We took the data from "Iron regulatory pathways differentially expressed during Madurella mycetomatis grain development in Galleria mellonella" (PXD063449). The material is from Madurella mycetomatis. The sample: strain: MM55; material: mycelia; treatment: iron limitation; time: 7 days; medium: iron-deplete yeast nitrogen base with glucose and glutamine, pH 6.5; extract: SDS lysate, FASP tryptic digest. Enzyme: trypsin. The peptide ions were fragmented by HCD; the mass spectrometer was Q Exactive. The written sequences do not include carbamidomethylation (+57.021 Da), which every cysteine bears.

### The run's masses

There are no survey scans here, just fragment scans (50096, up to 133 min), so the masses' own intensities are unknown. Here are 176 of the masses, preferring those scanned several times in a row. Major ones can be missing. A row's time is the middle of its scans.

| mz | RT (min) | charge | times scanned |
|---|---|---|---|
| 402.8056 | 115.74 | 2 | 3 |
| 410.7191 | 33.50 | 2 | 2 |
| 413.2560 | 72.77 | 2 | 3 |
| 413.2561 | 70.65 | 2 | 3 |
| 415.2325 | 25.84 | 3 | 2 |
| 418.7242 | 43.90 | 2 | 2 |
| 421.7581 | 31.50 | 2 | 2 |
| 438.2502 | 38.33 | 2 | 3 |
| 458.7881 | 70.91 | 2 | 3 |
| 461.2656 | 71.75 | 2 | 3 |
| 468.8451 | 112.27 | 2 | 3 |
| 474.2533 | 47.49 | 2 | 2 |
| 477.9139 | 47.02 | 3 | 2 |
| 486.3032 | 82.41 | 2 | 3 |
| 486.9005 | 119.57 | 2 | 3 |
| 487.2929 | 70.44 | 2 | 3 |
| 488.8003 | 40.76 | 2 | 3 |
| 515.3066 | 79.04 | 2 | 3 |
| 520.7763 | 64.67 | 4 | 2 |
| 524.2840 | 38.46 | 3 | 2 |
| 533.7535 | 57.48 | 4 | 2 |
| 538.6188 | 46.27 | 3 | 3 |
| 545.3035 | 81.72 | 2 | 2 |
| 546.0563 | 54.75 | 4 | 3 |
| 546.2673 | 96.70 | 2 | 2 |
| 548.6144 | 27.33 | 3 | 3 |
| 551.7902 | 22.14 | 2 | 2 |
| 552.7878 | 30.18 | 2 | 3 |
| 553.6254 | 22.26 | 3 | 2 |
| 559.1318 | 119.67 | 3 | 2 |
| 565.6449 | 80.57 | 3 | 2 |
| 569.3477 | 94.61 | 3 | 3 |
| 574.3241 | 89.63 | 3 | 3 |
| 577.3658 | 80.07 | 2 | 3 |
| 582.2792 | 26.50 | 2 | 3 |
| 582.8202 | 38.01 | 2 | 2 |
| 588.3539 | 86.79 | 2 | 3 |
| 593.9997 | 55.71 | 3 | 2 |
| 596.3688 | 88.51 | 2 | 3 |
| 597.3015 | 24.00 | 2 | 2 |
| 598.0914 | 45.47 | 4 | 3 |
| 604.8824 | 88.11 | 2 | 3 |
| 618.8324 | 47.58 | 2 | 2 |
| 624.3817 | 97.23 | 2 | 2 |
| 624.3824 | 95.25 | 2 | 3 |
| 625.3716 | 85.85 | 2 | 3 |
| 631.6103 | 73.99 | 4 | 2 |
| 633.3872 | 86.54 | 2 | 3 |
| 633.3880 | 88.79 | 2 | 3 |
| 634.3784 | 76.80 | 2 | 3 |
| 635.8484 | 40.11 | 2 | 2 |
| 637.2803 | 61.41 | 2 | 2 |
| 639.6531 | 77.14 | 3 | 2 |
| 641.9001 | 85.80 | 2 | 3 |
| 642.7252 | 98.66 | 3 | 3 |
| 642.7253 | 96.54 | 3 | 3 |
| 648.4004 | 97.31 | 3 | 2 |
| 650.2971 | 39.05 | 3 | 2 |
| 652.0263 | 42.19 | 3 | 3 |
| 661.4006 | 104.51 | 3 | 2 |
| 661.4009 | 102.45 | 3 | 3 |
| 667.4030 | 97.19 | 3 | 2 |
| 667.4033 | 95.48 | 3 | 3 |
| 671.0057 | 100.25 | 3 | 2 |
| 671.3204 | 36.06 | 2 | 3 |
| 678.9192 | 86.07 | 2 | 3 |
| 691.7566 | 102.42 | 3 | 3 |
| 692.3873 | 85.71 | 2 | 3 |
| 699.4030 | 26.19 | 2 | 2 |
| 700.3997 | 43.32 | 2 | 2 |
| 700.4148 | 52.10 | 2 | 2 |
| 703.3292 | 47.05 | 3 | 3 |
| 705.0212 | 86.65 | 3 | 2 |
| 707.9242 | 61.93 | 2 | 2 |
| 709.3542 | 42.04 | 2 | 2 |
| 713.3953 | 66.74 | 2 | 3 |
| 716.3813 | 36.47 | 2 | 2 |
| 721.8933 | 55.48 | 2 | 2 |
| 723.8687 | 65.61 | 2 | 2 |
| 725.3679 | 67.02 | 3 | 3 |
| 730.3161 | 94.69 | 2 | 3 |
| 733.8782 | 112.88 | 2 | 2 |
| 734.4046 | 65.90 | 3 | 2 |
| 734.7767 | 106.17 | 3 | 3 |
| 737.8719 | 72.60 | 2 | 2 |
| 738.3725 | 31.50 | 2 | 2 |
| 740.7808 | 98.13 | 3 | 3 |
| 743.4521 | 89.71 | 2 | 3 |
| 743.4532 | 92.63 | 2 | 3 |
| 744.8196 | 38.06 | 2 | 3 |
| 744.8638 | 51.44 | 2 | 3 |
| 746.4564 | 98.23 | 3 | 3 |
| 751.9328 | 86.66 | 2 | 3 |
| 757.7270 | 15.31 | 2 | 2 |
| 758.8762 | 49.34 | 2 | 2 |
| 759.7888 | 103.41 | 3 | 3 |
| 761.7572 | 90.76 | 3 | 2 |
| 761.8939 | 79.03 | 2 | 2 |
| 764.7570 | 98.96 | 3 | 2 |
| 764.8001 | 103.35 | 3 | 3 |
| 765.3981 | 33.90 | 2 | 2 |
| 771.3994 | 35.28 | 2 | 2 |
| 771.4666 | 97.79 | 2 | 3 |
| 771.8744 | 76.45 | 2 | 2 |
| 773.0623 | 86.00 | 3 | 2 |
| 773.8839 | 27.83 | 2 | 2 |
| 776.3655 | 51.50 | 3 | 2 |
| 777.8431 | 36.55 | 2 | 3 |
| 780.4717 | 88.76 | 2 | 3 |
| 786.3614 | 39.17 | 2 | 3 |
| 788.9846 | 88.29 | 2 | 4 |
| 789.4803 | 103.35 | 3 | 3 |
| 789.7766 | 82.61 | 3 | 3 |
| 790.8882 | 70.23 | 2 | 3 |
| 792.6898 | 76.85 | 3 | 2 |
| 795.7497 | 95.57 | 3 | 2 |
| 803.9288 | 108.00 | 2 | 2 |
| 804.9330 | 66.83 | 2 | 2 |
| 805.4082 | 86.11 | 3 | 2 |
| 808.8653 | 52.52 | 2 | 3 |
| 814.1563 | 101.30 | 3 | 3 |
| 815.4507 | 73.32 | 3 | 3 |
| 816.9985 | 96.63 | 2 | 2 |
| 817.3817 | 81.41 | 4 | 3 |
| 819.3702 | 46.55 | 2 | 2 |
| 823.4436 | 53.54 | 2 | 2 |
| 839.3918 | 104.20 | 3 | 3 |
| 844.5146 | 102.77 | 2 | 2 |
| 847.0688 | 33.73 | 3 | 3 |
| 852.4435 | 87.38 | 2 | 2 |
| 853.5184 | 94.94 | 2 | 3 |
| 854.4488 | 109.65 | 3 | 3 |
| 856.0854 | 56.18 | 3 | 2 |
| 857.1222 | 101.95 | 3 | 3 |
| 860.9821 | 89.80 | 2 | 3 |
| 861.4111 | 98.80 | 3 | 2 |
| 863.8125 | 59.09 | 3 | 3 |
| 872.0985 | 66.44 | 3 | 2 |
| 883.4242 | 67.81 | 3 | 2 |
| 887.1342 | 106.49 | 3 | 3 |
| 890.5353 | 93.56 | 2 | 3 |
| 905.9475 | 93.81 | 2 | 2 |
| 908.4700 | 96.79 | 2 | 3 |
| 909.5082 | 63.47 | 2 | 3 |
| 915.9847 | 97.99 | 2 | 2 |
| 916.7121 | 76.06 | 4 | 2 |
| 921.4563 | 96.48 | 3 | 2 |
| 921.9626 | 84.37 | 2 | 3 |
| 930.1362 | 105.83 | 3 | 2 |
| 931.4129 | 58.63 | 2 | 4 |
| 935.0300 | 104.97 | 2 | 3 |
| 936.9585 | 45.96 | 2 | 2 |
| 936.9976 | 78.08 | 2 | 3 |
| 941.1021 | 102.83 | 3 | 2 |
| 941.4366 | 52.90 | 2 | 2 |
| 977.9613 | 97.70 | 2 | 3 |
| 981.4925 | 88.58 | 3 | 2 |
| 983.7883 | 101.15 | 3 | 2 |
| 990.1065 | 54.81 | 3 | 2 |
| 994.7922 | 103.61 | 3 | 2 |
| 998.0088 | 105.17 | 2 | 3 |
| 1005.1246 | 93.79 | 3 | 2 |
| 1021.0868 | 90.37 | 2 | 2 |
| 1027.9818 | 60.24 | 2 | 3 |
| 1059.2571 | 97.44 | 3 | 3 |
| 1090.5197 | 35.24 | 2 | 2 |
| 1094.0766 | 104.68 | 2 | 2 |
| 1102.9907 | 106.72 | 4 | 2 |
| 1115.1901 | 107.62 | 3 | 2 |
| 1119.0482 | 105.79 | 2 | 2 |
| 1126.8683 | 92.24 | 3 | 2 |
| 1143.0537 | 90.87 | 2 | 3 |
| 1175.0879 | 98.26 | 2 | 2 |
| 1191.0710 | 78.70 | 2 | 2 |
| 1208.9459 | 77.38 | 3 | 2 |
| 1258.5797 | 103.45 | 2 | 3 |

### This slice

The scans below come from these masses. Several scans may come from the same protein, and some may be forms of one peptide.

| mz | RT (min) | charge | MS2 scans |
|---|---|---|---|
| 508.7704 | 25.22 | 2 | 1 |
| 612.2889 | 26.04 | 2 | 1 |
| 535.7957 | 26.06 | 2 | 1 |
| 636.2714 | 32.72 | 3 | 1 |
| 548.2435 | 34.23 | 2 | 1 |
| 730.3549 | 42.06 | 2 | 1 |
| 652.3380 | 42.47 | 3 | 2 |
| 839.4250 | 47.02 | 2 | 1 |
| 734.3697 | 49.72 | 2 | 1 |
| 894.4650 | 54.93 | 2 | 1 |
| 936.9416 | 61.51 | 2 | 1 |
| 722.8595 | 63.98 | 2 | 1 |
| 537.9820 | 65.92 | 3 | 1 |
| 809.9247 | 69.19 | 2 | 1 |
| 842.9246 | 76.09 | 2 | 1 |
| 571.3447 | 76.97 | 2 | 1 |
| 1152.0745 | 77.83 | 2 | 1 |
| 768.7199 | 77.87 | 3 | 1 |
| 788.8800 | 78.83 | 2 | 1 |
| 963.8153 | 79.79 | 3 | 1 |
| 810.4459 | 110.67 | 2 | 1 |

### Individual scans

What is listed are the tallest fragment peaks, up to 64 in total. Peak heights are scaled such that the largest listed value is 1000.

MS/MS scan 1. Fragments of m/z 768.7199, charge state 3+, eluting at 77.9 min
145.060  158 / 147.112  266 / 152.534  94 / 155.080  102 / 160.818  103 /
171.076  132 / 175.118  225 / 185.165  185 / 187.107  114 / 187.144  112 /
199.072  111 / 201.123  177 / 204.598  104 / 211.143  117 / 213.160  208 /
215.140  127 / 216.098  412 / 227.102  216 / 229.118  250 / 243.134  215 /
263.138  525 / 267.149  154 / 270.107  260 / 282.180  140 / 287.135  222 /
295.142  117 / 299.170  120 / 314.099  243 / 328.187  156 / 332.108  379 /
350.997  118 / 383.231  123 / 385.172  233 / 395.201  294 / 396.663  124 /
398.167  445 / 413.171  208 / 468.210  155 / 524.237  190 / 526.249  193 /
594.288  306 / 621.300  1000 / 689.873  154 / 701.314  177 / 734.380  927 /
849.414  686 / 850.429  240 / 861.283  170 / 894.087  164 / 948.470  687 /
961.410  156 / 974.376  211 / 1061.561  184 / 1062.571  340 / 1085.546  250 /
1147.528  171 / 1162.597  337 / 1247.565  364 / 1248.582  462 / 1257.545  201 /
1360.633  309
Ranked matches:
* ESDVLSPGDQLTIVDLPEYGR isolated at M+1 - secure, 99%
Source protein: Omega-amidase NIT2 (MMYC01_209336, A0A175VRW9)
Labelled peaks:
621.300	y5
734.380	y6
948.470	y8
849.414	y7
398.167	int PGDQ
332.108	b3
1062.571	y9 isotope
1162.597	y10
395.201	y3
270.107	int PGD
314.099	b3-H2O
175.118	y1
413.171	b4-H2O
526.249	b5-H2O
524.237	y4
1061.561	y9
328.187	int DVL
199.072	b2-H2O

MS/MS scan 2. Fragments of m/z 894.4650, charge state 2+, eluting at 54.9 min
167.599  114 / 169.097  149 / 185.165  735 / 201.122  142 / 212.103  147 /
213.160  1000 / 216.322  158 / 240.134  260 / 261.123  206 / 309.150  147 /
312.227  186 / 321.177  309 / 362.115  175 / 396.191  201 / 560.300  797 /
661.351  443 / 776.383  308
Ranked matches:
* IVVLNDMNLDTPAASSK - probable, 90%
Source protein: Protein TED1 (MMYC01_204988, A0A175W8N4)
Labelled peaks:
213.160	b2
560.300	y6
185.165	a2
661.351	y7
321.177	y3
776.383	y8
240.134	int PAA
312.227	b3
169.097	int PA

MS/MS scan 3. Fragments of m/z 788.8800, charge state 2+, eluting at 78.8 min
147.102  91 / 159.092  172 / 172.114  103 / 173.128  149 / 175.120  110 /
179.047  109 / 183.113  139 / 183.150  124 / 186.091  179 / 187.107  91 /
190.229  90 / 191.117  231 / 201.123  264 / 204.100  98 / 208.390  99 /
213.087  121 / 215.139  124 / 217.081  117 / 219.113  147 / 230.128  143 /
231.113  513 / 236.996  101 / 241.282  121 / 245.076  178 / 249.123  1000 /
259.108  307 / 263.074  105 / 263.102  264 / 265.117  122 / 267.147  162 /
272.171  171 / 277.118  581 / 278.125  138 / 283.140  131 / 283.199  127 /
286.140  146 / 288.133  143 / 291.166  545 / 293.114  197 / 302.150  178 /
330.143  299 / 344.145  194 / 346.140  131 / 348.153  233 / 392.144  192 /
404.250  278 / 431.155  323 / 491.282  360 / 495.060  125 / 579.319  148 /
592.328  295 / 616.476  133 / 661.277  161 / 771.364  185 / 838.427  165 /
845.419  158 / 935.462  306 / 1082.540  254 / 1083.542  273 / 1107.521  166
Ranked matches:
* EFAFFDEVTSISGK - secure, 99%
Source protein: 1-phosphatidylinositol 4-kinase (MMYC01_201033, A0A175WD41)
Labelled peaks:
249.123	a2
277.118	b2
291.166	y3
491.282	y5
259.108	b2-H2O
935.462	y9
330.143	b3-H2O
592.328	y6
404.250	y4
1083.542	y10 isotope
1082.540	y10
348.153	b3
344.145	int DEV
392.144	int FDE
187.107	y2-NH3

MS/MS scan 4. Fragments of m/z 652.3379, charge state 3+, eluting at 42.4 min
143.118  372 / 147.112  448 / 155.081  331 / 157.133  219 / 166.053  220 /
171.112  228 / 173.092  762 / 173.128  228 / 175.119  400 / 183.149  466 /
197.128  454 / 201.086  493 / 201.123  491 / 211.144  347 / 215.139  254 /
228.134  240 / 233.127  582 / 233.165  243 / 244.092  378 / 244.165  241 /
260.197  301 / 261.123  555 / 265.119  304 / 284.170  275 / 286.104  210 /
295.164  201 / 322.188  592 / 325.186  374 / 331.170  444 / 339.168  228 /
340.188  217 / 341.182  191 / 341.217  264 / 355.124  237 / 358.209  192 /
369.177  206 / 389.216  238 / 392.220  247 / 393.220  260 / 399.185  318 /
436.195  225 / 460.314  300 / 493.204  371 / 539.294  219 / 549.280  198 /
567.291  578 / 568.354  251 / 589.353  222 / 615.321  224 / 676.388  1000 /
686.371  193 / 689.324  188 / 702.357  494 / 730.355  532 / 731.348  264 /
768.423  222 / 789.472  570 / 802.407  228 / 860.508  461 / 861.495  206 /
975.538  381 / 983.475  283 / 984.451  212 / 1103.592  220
Ranked matches:
* HGASTIYPIEALSPYAHK - probable, 90%
Source protein: Replication protein A subunit (MMYC01_202965, A0A175WDP8)
Labelled peaks:
567.291	b6
730.355	b7
702.357	y6
147.112	y1
284.170	y2
436.195	b5-H2O
615.321	y5
539.294	a6
549.280	b6-H2O

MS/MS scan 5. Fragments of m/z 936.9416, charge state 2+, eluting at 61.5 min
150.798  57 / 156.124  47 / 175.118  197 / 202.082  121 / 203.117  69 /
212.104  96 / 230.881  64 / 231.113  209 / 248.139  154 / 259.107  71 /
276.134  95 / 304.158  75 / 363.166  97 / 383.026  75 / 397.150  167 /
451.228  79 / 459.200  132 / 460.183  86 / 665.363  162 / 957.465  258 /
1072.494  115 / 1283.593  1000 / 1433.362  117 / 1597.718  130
Ranked matches:
* QFSNLPNDYELTFER - secure, 99%
Source protein: Replication protein A subunit (MMYC01_202965, A0A175WDP8)
Labelled peaks:
1283.593	y10
957.465	y7
175.118	y1
665.363	y5
248.139	a2
459.200	b4-H2O
202.082	int SN
1072.494	y8
363.166	b3
212.104	int PN
276.134	b2
460.183	b4-NH3
451.228	y3
304.158	y2
259.107	b2-NH3

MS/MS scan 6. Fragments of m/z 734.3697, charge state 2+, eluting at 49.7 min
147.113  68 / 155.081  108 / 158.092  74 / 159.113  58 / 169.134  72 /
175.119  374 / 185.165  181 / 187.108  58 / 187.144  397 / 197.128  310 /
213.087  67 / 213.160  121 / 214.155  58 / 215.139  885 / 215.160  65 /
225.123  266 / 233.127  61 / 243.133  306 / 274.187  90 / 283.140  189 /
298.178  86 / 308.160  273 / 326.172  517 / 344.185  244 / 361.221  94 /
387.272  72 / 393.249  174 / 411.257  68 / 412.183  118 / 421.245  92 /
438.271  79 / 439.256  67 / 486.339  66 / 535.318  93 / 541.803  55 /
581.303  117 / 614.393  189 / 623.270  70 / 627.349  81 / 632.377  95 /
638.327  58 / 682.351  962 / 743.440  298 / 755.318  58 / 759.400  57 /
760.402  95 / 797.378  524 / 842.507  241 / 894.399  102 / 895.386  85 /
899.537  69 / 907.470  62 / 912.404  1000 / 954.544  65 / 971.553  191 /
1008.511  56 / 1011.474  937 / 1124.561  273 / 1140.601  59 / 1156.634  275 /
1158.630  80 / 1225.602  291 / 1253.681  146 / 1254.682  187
Ranked matches:
* ELTLVDDTGYSVR - secure, 99%
Source protein: Replication protein A subunit (MMYC01_202965, A0A175WDP8)
Labelled peaks:
912.404	y8
682.351	y6
1011.474	y9
215.139	a2
797.378	y7
326.172	b3-H2O
175.119	y1
243.133	b2
1225.602	y11
1124.561	y10
225.123	b2-H2O
344.185	b3
185.165	int LV-CO
213.160	int LV
581.303	y5
894.399	y8-H2O
361.221	y3
274.187	y2
895.386	y8-NH3
158.092	y1-NH3
439.256	b4-H2O
159.113	int SV-CO
187.108	int SV

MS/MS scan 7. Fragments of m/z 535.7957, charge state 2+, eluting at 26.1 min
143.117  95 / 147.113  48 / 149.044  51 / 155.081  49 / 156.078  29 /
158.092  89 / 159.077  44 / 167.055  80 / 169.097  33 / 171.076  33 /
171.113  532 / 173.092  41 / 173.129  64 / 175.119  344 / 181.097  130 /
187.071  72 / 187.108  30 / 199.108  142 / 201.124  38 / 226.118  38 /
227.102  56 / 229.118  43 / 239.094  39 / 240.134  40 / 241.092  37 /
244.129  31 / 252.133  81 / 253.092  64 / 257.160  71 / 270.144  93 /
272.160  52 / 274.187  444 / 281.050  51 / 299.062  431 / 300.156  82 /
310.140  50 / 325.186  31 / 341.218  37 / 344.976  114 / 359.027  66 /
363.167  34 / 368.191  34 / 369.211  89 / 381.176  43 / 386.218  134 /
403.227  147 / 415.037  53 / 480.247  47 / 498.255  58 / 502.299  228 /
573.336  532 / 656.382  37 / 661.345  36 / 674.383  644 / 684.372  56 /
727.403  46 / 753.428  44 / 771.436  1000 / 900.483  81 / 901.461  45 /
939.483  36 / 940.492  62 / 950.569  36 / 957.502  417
Ranked matches:
* IGEPTAVEVR - secure, 99%
Source protein: Replication protein A subunit (MMYC01_202965, A0A175WDP8)
Labelled peaks:
771.436	y7
674.383	y6
171.113	b2
573.336	y5
274.187	y2
957.502	y9
175.119	y1
502.299	y4
403.227	y3
199.108	int PT
386.218	y7 2+
181.097	int PT-H2O
143.117	a2
270.144	int PTA
369.211	int PTAV
158.092	y1-NH3
300.156	b3
900.483	y8
252.133	int PTA-H2O
187.071	int GE
257.160	y2-NH3
498.255	b5
227.102	int EP
272.160	a3
155.081	int TA-H2O
480.247	b5-H2O
753.428	y7-H2O
159.077	int GE-CO
229.118	int VE
173.092	int TA
201.124	int VE-CO
939.483	y9-H2O

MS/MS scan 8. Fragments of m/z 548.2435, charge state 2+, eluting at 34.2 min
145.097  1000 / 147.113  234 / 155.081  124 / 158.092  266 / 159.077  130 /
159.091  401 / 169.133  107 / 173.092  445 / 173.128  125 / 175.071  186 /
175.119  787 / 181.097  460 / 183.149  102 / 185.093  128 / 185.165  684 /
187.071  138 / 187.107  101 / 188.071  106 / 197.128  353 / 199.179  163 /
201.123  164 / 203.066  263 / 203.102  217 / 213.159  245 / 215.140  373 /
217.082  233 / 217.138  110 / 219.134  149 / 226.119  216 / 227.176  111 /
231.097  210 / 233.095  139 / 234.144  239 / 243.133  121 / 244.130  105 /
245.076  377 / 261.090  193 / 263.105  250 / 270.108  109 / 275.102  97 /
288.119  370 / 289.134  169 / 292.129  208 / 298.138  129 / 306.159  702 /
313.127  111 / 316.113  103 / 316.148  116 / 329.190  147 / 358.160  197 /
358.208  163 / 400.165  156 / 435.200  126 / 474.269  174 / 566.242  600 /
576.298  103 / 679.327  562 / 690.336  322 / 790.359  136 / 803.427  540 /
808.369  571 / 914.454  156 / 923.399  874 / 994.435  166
Ranked matches:
* TADELMEMR - secure, 99%
Source protein: Replication protein A subunit (MMYC01_202965, A0A175WDP8)
Labelled peaks:
145.097	a2
923.399	y7
175.119	y1
306.159	y2
566.242	y4
808.369	y6
679.327	y5
173.092	b2
245.076	int DE
215.140	int EL-CO
288.119	b3
158.092	y1-NH3
217.082	int DE-CO
358.160	int DEL
261.090	int ME
289.134	y2-NH3
994.435	y8
233.095	int ME-CO
187.071	int AD
790.359	y6-H2O
159.077	int AD-CO
435.200	y3
155.081	b2-H2O
243.133	int EL
270.108	b3-H2O
316.113	int ADE

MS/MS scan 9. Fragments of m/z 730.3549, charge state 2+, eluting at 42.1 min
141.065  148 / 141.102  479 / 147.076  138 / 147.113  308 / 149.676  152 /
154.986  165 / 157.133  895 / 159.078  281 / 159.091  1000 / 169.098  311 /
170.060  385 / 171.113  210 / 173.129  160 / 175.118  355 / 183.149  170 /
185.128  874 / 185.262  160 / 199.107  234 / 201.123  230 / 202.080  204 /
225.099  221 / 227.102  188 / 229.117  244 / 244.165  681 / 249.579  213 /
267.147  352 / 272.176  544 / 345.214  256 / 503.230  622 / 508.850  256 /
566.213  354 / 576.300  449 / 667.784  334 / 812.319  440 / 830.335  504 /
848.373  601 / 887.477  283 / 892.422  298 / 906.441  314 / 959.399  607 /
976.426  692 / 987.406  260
Ranked matches:
* AILWQDSDADTPK - probable, 85%
* another sequence or form - outside chance, 15%
Source protein: Protein TED1 (MMYC01_204988, A0A175W8N4)
Labelled peaks:
159.091	W immonium
157.133	a2
185.128	b2
976.426	y9
244.165	y2
959.399	y9-NH3
848.373	y8
147.113	y1
345.214	y3

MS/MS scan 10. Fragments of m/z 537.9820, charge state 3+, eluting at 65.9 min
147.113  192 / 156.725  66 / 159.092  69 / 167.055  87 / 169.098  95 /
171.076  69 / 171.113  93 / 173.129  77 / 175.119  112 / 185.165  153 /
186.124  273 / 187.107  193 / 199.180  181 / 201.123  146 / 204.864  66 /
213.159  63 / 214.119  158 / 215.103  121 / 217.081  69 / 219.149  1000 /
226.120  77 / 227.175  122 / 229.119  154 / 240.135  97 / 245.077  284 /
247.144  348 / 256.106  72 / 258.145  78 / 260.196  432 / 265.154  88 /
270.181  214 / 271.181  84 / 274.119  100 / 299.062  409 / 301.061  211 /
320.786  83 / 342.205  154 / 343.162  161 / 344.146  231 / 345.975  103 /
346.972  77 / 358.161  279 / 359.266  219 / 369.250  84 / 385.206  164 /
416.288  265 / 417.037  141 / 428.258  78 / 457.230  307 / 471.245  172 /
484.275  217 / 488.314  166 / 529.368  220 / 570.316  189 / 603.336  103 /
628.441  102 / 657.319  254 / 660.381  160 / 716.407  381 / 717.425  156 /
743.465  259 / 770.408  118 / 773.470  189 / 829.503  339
Ranked matches:
* NVEKDAIVDVIGVLK - secure, 99%
Source protein: Replication protein A subunit (MMYC01_202965, A0A175WDP8)
Labelled peaks:
260.196	y2
186.124	a2
416.288	y4
743.465	y7
657.319	b6
529.368	y5
359.266	y3
270.181	int VIG
147.113	y1
385.206	int DVIG
343.162	b3
214.119	b2
770.408	b7
628.441	y6
369.250	int VIGV

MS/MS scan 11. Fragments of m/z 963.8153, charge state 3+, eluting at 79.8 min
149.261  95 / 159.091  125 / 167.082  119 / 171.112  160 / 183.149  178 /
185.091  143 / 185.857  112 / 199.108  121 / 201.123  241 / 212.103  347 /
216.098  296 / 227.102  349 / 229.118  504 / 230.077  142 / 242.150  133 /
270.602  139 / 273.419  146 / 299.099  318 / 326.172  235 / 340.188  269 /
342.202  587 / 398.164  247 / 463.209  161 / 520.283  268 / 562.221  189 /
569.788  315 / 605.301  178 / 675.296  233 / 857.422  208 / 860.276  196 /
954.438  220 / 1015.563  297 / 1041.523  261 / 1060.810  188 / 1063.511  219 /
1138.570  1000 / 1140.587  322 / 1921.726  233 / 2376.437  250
Ranked matches:
* DNSVYLIGGSIPELYQPPSPSEQTPAK isolated at M+2 - uncertain, 50%
* DNSVYLIGGSIPELYQ(deam)PPSPSEQTPAK isolated at M+1 - outside chance, 10%
* another sequence or form - uncertain, 40%
Source protein: Omega-amidase NIT2 (MMYC01_209336, A0A175VRW9), if the peptide is right
Labelled peaks (top candidate):
1138.570	y11
299.099	b3-H2O
569.788	y11 2+
340.188	int IPE
1041.523	y10
398.164	b4-H2O
201.123	y2-NH3
675.296	b6-NH3
857.422	y8
230.077	b2

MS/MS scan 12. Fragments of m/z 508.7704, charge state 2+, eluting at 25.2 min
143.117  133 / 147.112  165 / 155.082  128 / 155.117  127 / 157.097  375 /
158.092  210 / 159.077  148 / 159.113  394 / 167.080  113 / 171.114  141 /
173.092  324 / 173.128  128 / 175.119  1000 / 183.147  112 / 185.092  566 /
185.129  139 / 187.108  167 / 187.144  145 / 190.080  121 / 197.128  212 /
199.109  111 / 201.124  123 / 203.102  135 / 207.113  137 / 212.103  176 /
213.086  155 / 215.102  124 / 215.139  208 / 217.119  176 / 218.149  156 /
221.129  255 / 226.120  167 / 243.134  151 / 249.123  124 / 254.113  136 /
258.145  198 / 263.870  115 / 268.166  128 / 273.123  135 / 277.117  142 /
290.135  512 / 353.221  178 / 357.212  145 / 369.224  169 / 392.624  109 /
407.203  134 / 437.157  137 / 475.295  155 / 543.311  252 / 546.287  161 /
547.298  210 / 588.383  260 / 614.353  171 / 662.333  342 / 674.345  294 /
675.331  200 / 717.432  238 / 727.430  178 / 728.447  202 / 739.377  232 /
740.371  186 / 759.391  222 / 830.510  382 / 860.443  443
Ranked matches: no reliable match

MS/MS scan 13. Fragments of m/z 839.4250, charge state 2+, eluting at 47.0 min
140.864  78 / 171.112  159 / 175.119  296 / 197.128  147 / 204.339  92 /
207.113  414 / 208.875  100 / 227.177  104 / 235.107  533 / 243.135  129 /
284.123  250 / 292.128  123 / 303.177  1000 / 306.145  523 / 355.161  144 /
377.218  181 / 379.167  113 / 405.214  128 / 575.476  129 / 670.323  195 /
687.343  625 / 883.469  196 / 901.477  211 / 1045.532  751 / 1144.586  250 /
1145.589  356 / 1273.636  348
Ranked matches:
* SFAVEVGSTIPATDQR - secure, 99%
Source protein: 1-phosphatidylinositol 4-kinase (MMYC01_201033, A0A175WD41)
Labelled peaks:
303.177	y2
1045.532	y10
687.343	y6
235.107	b2
306.145	b3
207.113	a2
1145.589	y11 isotope
1273.636	y12
175.119	y1
1144.586	y11
901.477	y8
883.469	y8-H2O
670.323	y6-NH3
377.218	a4
171.112	int AV
405.214	b4

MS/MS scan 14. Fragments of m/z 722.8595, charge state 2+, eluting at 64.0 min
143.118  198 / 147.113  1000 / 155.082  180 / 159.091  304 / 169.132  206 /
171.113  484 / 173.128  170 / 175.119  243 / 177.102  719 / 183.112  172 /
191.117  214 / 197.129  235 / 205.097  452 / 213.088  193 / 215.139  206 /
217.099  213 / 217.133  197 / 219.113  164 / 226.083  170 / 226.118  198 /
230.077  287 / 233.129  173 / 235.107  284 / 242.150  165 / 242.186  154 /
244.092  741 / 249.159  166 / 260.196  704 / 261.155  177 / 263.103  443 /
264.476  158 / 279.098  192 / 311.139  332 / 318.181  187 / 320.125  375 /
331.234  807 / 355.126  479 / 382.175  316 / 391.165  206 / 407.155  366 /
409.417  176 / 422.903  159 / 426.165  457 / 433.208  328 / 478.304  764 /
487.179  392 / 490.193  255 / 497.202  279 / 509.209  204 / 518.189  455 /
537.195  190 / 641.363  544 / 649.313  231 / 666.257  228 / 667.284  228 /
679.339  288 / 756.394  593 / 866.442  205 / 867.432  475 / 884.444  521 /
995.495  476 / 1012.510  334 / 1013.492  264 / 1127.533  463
Ranked matches:
* LGFDQQDYFALK - secure, 99%
Source protein: Replication protein A subunit (MMYC01_202965, A0A175WDP8)
Labelled peaks:
147.113	y1
331.234	y3
478.304	y4
260.196	y2
756.394	y6
641.363	y5
884.444	y7
171.113	b2
995.495	y8-NH3
867.432	y7-NH3
1127.533	y9
426.165	int DYF
487.179	int DQQD
320.125	int GFD
407.155	int QDY
1012.510	y8
433.208	b4
382.175	int YFA
497.202	int DYFA
866.442	y7-H2O
143.118	a2
318.181	b3
242.186	y2-H2O

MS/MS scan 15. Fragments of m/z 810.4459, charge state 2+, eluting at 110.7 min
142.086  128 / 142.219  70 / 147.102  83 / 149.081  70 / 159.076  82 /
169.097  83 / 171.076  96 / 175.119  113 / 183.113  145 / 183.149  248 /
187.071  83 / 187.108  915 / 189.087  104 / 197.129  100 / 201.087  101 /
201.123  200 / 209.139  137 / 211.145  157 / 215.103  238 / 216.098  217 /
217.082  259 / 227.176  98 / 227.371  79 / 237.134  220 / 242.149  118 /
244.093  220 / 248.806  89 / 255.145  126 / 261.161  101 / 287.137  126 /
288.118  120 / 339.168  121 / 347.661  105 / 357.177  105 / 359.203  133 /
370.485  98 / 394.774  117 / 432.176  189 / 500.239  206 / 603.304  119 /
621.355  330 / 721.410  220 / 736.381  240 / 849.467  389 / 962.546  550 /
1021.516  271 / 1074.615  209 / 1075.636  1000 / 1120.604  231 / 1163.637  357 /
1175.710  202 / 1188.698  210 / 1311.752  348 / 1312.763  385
Ranked matches:
* GETAVSILAKEM(ox)AKR - uncertain, 50%
* another sequence or form - uncertain, 50%
Source protein: Ankyrin-3 (MMYC01_204291, A0A175W1R7), if the peptide is right
Labelled peaks:
1075.636	y9
962.546	y8
849.467	y7
288.118	b3
175.119	y1
187.071	b2
159.076	a2

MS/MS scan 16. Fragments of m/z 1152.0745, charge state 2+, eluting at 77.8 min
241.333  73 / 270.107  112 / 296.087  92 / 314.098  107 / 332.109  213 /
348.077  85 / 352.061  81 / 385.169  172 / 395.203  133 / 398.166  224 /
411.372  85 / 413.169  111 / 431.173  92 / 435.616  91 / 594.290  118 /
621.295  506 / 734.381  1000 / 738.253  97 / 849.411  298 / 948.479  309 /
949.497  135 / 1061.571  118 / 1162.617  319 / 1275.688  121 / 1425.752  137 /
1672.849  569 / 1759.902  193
Ranked matches:
* ESDVLSPGDQLTIVDLPEYGR - secure, 99%
Source protein: Omega-amidase NIT2 (MMYC01_209336, A0A175VRW9)
Labelled peaks:
734.381	y6
1672.849	y15
621.295	y5
1162.617	y10
948.479	y8
849.411	y7
398.166	int PGDQ
332.109	b3
1759.902	y16
395.203	y3
1275.688	y11
1061.571	y9
270.107	int PGD
413.169	b4-H2O
314.098	b3-H2O
431.173	b4

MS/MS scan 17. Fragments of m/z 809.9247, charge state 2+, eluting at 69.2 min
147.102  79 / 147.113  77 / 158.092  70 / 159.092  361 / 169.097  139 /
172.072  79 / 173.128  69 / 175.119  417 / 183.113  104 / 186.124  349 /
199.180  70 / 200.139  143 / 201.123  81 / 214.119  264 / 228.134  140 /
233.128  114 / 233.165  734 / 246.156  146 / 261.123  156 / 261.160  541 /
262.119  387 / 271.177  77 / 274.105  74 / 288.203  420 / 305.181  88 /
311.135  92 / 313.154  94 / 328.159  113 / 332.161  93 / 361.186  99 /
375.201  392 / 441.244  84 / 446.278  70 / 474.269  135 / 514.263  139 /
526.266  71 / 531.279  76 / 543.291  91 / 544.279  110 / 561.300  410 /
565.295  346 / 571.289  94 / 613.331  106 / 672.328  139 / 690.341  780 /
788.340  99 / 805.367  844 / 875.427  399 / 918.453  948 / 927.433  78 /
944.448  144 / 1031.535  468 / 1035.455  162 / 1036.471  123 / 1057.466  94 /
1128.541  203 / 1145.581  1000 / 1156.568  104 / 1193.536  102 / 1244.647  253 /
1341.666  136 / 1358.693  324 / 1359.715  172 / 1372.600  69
Ranked matches:
* LFNVNLLDESGEIR - secure, 99%
Source protein: Replication protein A subunit (MMYC01_202965, A0A175WDP8)
Labelled peaks:
1145.581	b10
918.453	y8
805.367	y7
690.341	y6
233.165	a2
261.160	b2
1031.535	y9
288.203	y2
175.119	y1
561.300	y5
375.201	b3
262.119	int FN
186.124	int NV-CO
1358.693	y12
214.119	int NV
1244.647	y11
200.139	int NL-CO
228.134	int NL
672.328	y6-H2O
1341.666	y12-NH3
474.269	b4
328.159	int NVN
361.186	int FNV
788.340	y7-NH3
571.289	b5-NH3
543.291	y5-H2O
441.244	int NVNL
271.177	y2-NH3
274.105	int ESG
446.278	a4
158.092	y1-NH3
Further peaks fit a co-eluting peptide: RVEEVFDCWFESGSMPYASK/3 at m/z 808.69, with y1 147.113, y3 305.181, b4 514.263, y5 565.295, b5 613.331, b7 875.427, b8 1035.455

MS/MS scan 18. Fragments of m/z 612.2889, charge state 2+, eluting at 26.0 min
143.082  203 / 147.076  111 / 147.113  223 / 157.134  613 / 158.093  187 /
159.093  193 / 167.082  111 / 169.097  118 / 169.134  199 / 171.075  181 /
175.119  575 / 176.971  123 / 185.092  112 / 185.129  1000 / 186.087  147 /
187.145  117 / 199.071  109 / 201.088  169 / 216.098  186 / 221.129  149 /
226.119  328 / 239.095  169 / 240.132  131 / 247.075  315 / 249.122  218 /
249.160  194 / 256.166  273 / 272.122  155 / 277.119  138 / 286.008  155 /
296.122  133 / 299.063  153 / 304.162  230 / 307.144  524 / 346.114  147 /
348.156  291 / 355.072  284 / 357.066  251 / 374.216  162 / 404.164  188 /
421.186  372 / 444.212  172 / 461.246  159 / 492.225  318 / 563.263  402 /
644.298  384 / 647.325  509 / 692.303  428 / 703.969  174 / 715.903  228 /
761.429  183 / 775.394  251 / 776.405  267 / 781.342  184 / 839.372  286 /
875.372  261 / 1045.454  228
Ranked matches:
* LAAEFEAANCK - secure, 99%
Source protein: Replication protein A subunit (MMYC01_202965, A0A175WDP8)
Labelled peaks:
185.129	b2
157.134	a2
307.144	y2
692.303	y6
563.263	y5
421.186	y3
492.225	y4
348.156	int AEF
839.372	y7
256.166	b3
147.113	y1
404.164	y3-NH3
272.122	int AAE

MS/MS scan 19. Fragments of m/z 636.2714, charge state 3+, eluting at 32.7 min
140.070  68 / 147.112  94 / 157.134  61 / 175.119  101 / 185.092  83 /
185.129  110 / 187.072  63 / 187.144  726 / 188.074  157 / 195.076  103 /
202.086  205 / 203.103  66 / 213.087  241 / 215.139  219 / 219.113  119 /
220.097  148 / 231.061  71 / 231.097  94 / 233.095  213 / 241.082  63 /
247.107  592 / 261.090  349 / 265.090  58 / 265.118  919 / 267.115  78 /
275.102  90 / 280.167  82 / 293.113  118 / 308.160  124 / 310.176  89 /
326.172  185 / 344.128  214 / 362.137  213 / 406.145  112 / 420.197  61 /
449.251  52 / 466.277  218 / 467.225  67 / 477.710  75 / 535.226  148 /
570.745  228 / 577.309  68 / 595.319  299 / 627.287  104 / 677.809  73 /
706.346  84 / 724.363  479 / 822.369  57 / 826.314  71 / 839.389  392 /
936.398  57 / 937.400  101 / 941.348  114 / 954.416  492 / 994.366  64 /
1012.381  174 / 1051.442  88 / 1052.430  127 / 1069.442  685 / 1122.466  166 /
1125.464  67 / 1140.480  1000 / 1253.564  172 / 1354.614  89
Ranked matches: no confident match

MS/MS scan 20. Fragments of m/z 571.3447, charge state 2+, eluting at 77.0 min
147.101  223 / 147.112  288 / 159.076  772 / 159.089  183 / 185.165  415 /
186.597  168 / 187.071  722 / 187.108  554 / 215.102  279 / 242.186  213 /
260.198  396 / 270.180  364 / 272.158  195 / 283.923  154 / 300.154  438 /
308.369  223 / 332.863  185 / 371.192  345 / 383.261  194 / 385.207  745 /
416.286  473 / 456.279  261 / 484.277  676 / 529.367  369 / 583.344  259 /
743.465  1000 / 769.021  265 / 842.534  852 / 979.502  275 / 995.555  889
Compared with scan 10, the neutral mass is about 470.25 Da lighter. Recurring here: scan 10's y1, y2, y4, y5 and y7. Moved by the same mass: that scan's b6 to 187.071 (b2 here), b7 to 300.154 (b3 here).
Ranked matches:
* DAIVDVIGVLK - secure, 99%
Source protein: Replication protein A subunit (MMYC01_202965, A0A175WDP8)
Labelled peaks:
743.465	y7
842.534	y8
159.076	a2
385.207	int DVIG
187.071	b2
187.108	int VD-CO
416.286	y4
300.154	b3
260.198	y2
529.367	y5
270.180	int VIG
147.112	y1
215.102	int VD
242.186	y2-H2O
272.158	a3
383.261	int IGVL

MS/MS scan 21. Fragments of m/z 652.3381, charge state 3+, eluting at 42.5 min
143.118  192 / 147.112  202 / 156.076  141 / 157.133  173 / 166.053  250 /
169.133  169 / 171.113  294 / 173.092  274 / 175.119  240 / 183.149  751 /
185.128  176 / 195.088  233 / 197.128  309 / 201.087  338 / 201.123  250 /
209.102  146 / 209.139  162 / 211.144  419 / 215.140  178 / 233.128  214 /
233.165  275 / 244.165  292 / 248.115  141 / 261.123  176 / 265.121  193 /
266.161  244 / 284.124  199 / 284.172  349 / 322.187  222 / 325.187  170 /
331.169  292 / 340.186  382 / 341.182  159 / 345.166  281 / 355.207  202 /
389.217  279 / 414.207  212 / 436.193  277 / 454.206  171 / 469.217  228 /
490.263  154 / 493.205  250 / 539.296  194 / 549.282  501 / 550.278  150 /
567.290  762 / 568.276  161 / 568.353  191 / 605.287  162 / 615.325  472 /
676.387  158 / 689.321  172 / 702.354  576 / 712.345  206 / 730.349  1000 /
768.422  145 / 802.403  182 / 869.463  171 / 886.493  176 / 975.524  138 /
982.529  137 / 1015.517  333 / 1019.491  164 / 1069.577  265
Same precursor as scan 4 and at about the same time. Shared peaks include that scan's b6, b7, y1, y2, y5 and y6.
Ranked matches:
* HGASTIYPIEALSPYAHK - secure, 99%
Source protein: Replication protein A subunit (MMYC01_202965, A0A175WDP8)
Labelled peaks:
730.349	b7
567.290	b6
702.354	y6
549.282	b6-H2O
615.325	y5
340.186	int PIE
284.172	y2
1015.517	y9
436.193	b5-H2O
266.161	y2-H2O
195.088	b2
469.217	int PYAH
414.207	b8 2+
712.345	b7-H2O
355.207	y3
147.112	y1
539.296	a6
886.493	y8
869.463	y8-NH3
454.206	b5
248.115	b3-H2O

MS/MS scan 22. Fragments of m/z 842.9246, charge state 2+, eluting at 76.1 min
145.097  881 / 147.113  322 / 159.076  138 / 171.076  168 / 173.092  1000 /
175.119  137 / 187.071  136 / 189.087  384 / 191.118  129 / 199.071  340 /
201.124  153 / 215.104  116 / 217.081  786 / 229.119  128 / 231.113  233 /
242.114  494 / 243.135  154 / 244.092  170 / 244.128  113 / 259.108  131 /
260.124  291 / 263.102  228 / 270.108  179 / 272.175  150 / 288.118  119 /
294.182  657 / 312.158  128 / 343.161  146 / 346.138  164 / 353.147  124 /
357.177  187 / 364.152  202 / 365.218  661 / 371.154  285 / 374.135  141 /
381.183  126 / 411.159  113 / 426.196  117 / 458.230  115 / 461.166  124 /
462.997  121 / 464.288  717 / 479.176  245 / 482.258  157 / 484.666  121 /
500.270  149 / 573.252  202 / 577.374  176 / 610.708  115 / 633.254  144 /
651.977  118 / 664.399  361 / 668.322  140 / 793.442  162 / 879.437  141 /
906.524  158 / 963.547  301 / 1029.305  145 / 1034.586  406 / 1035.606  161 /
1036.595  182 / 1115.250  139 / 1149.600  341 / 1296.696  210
Ranked matches:
* TASEFDAGLESIVAFK - secure, 99%
Source protein: Replication protein A subunit (MMYC01_202965, A0A175WDP8)
Labelled peaks:
173.092	b2
145.097	a2
217.081	int SE
464.288	y4
365.218	y3
294.182	y2
242.114	b3-H2O
1034.586	y10
189.087	int SE-CO
664.399	y6
1149.600	y11
199.071	int SE-H2O
147.113	y1
963.547	y9
260.124	b3
371.154	b4-H2O
479.176	int SEFD
263.102	int FD
1296.696	y12
364.152	int SEF
357.177	int DAGL
270.108	int ASE-H2O
577.374	y5
244.092	int DAG
346.138	int SEF-H2O
793.442	y7
906.524	y8
243.135	int LE
201.124	int SI
633.254	b6-H2O
159.076	int AS
187.071	int DA
288.118	int ASE

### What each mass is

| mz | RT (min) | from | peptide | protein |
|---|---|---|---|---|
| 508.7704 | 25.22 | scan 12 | no label | - |
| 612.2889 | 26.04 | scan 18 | LAAEFEAANCK | Replication protein A subunit (A0A175WDP8) |
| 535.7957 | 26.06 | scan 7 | IGEPTAVEVR | Replication protein A subunit (A0A175WDP8) |
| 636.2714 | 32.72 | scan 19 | no label | - |
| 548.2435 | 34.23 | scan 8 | TADELMEMR | Replication protein A subunit (A0A175WDP8) |
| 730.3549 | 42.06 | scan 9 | AILWQDSDADTPK | Protein TED1 (A0A175W8N4) |
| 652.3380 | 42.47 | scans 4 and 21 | HGASTIYPIEALSPYAHK | Replication protein A subunit (A0A175WDP8) |
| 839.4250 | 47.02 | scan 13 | SFAVEVGSTIPATDQR | 1-phosphatidylinositol 4-kinase (A0A175WD41) |
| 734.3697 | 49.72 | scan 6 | ELTLVDDTGYSVR | Replication protein A subunit (A0A175WDP8) |
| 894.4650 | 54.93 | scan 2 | IVVLNDMNLDTPAASSK | Protein TED1 (A0A175W8N4) |
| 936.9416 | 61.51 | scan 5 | QFSNLPNDYELTFER | Replication protein A subunit (A0A175WDP8) |
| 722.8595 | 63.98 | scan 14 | LGFDQQDYFALK | Replication protein A subunit (A0A175WDP8) |
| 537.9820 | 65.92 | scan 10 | NVEKDAIVDVIGVLK | Replication protein A subunit (A0A175WDP8) |
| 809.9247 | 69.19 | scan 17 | LFNVNLLDESGEIR | Replication protein A subunit (A0A175WDP8) |
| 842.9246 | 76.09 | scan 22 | TASEFDAGLESIVAFK | Replication protein A subunit (A0A175WDP8) |
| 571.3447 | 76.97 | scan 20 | DAIVDVIGVLK | Replication protein A subunit (A0A175WDP8) |
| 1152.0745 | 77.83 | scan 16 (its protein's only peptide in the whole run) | ESDVLSPGDQLTIVDLPEYGR | Omega-amidase NIT2 (A0A175VRW9) (rests on one peptide) |
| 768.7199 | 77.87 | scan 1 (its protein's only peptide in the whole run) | ESDVLSPGDQLTIVDLPEYGR isolated at M+1 | Omega-amidase NIT2 (A0A175VRW9) (rests on one peptide) |
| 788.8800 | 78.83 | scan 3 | EFAFFDEVTSISGK | 1-phosphatidylinositol 4-kinase (A0A175WD41) |
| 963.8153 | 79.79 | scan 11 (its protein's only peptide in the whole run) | DNSVYLIGGSIPELYQPPSPSEQTPAK isolated at M+2 (uncertain) | Omega-amidase NIT2 (A0A175VRW9), if the peptide is right (rests on one peptide) |
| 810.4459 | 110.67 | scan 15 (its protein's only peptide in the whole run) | GETAVSILAKEM(ox)AKR (uncertain) | Ankyrin-3 (A0A175W1R7), if the peptide is right (rests on one peptide) |

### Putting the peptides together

- Scans 2 and 9: 2 peptides of Protein TED1 (MMYC01_204988, A0A175W8N4). These scans cover residues 142-154 and 652-668 of its 924 residues.
- Scans 3 and 13: 2 peptides of 1-phosphatidylinositol 4-kinase (MMYC01_201033, A0A175WD41). These scans cover residues 979-994 and 1568-1581 of its 1916 residues.
- Scans 4, 5, 6, 7, 8, 10, 14, 17, 18, 20, 21 and 22: 11 peptides of Replication protein A subunit (MMYC01_202965, A0A175WDP8). These scans cover residues 115-124, 168-185, 208-221, 256-270, 298-312, 333-345, 352-367, 442-453, 532-540 and 548-558 of its 605 residues.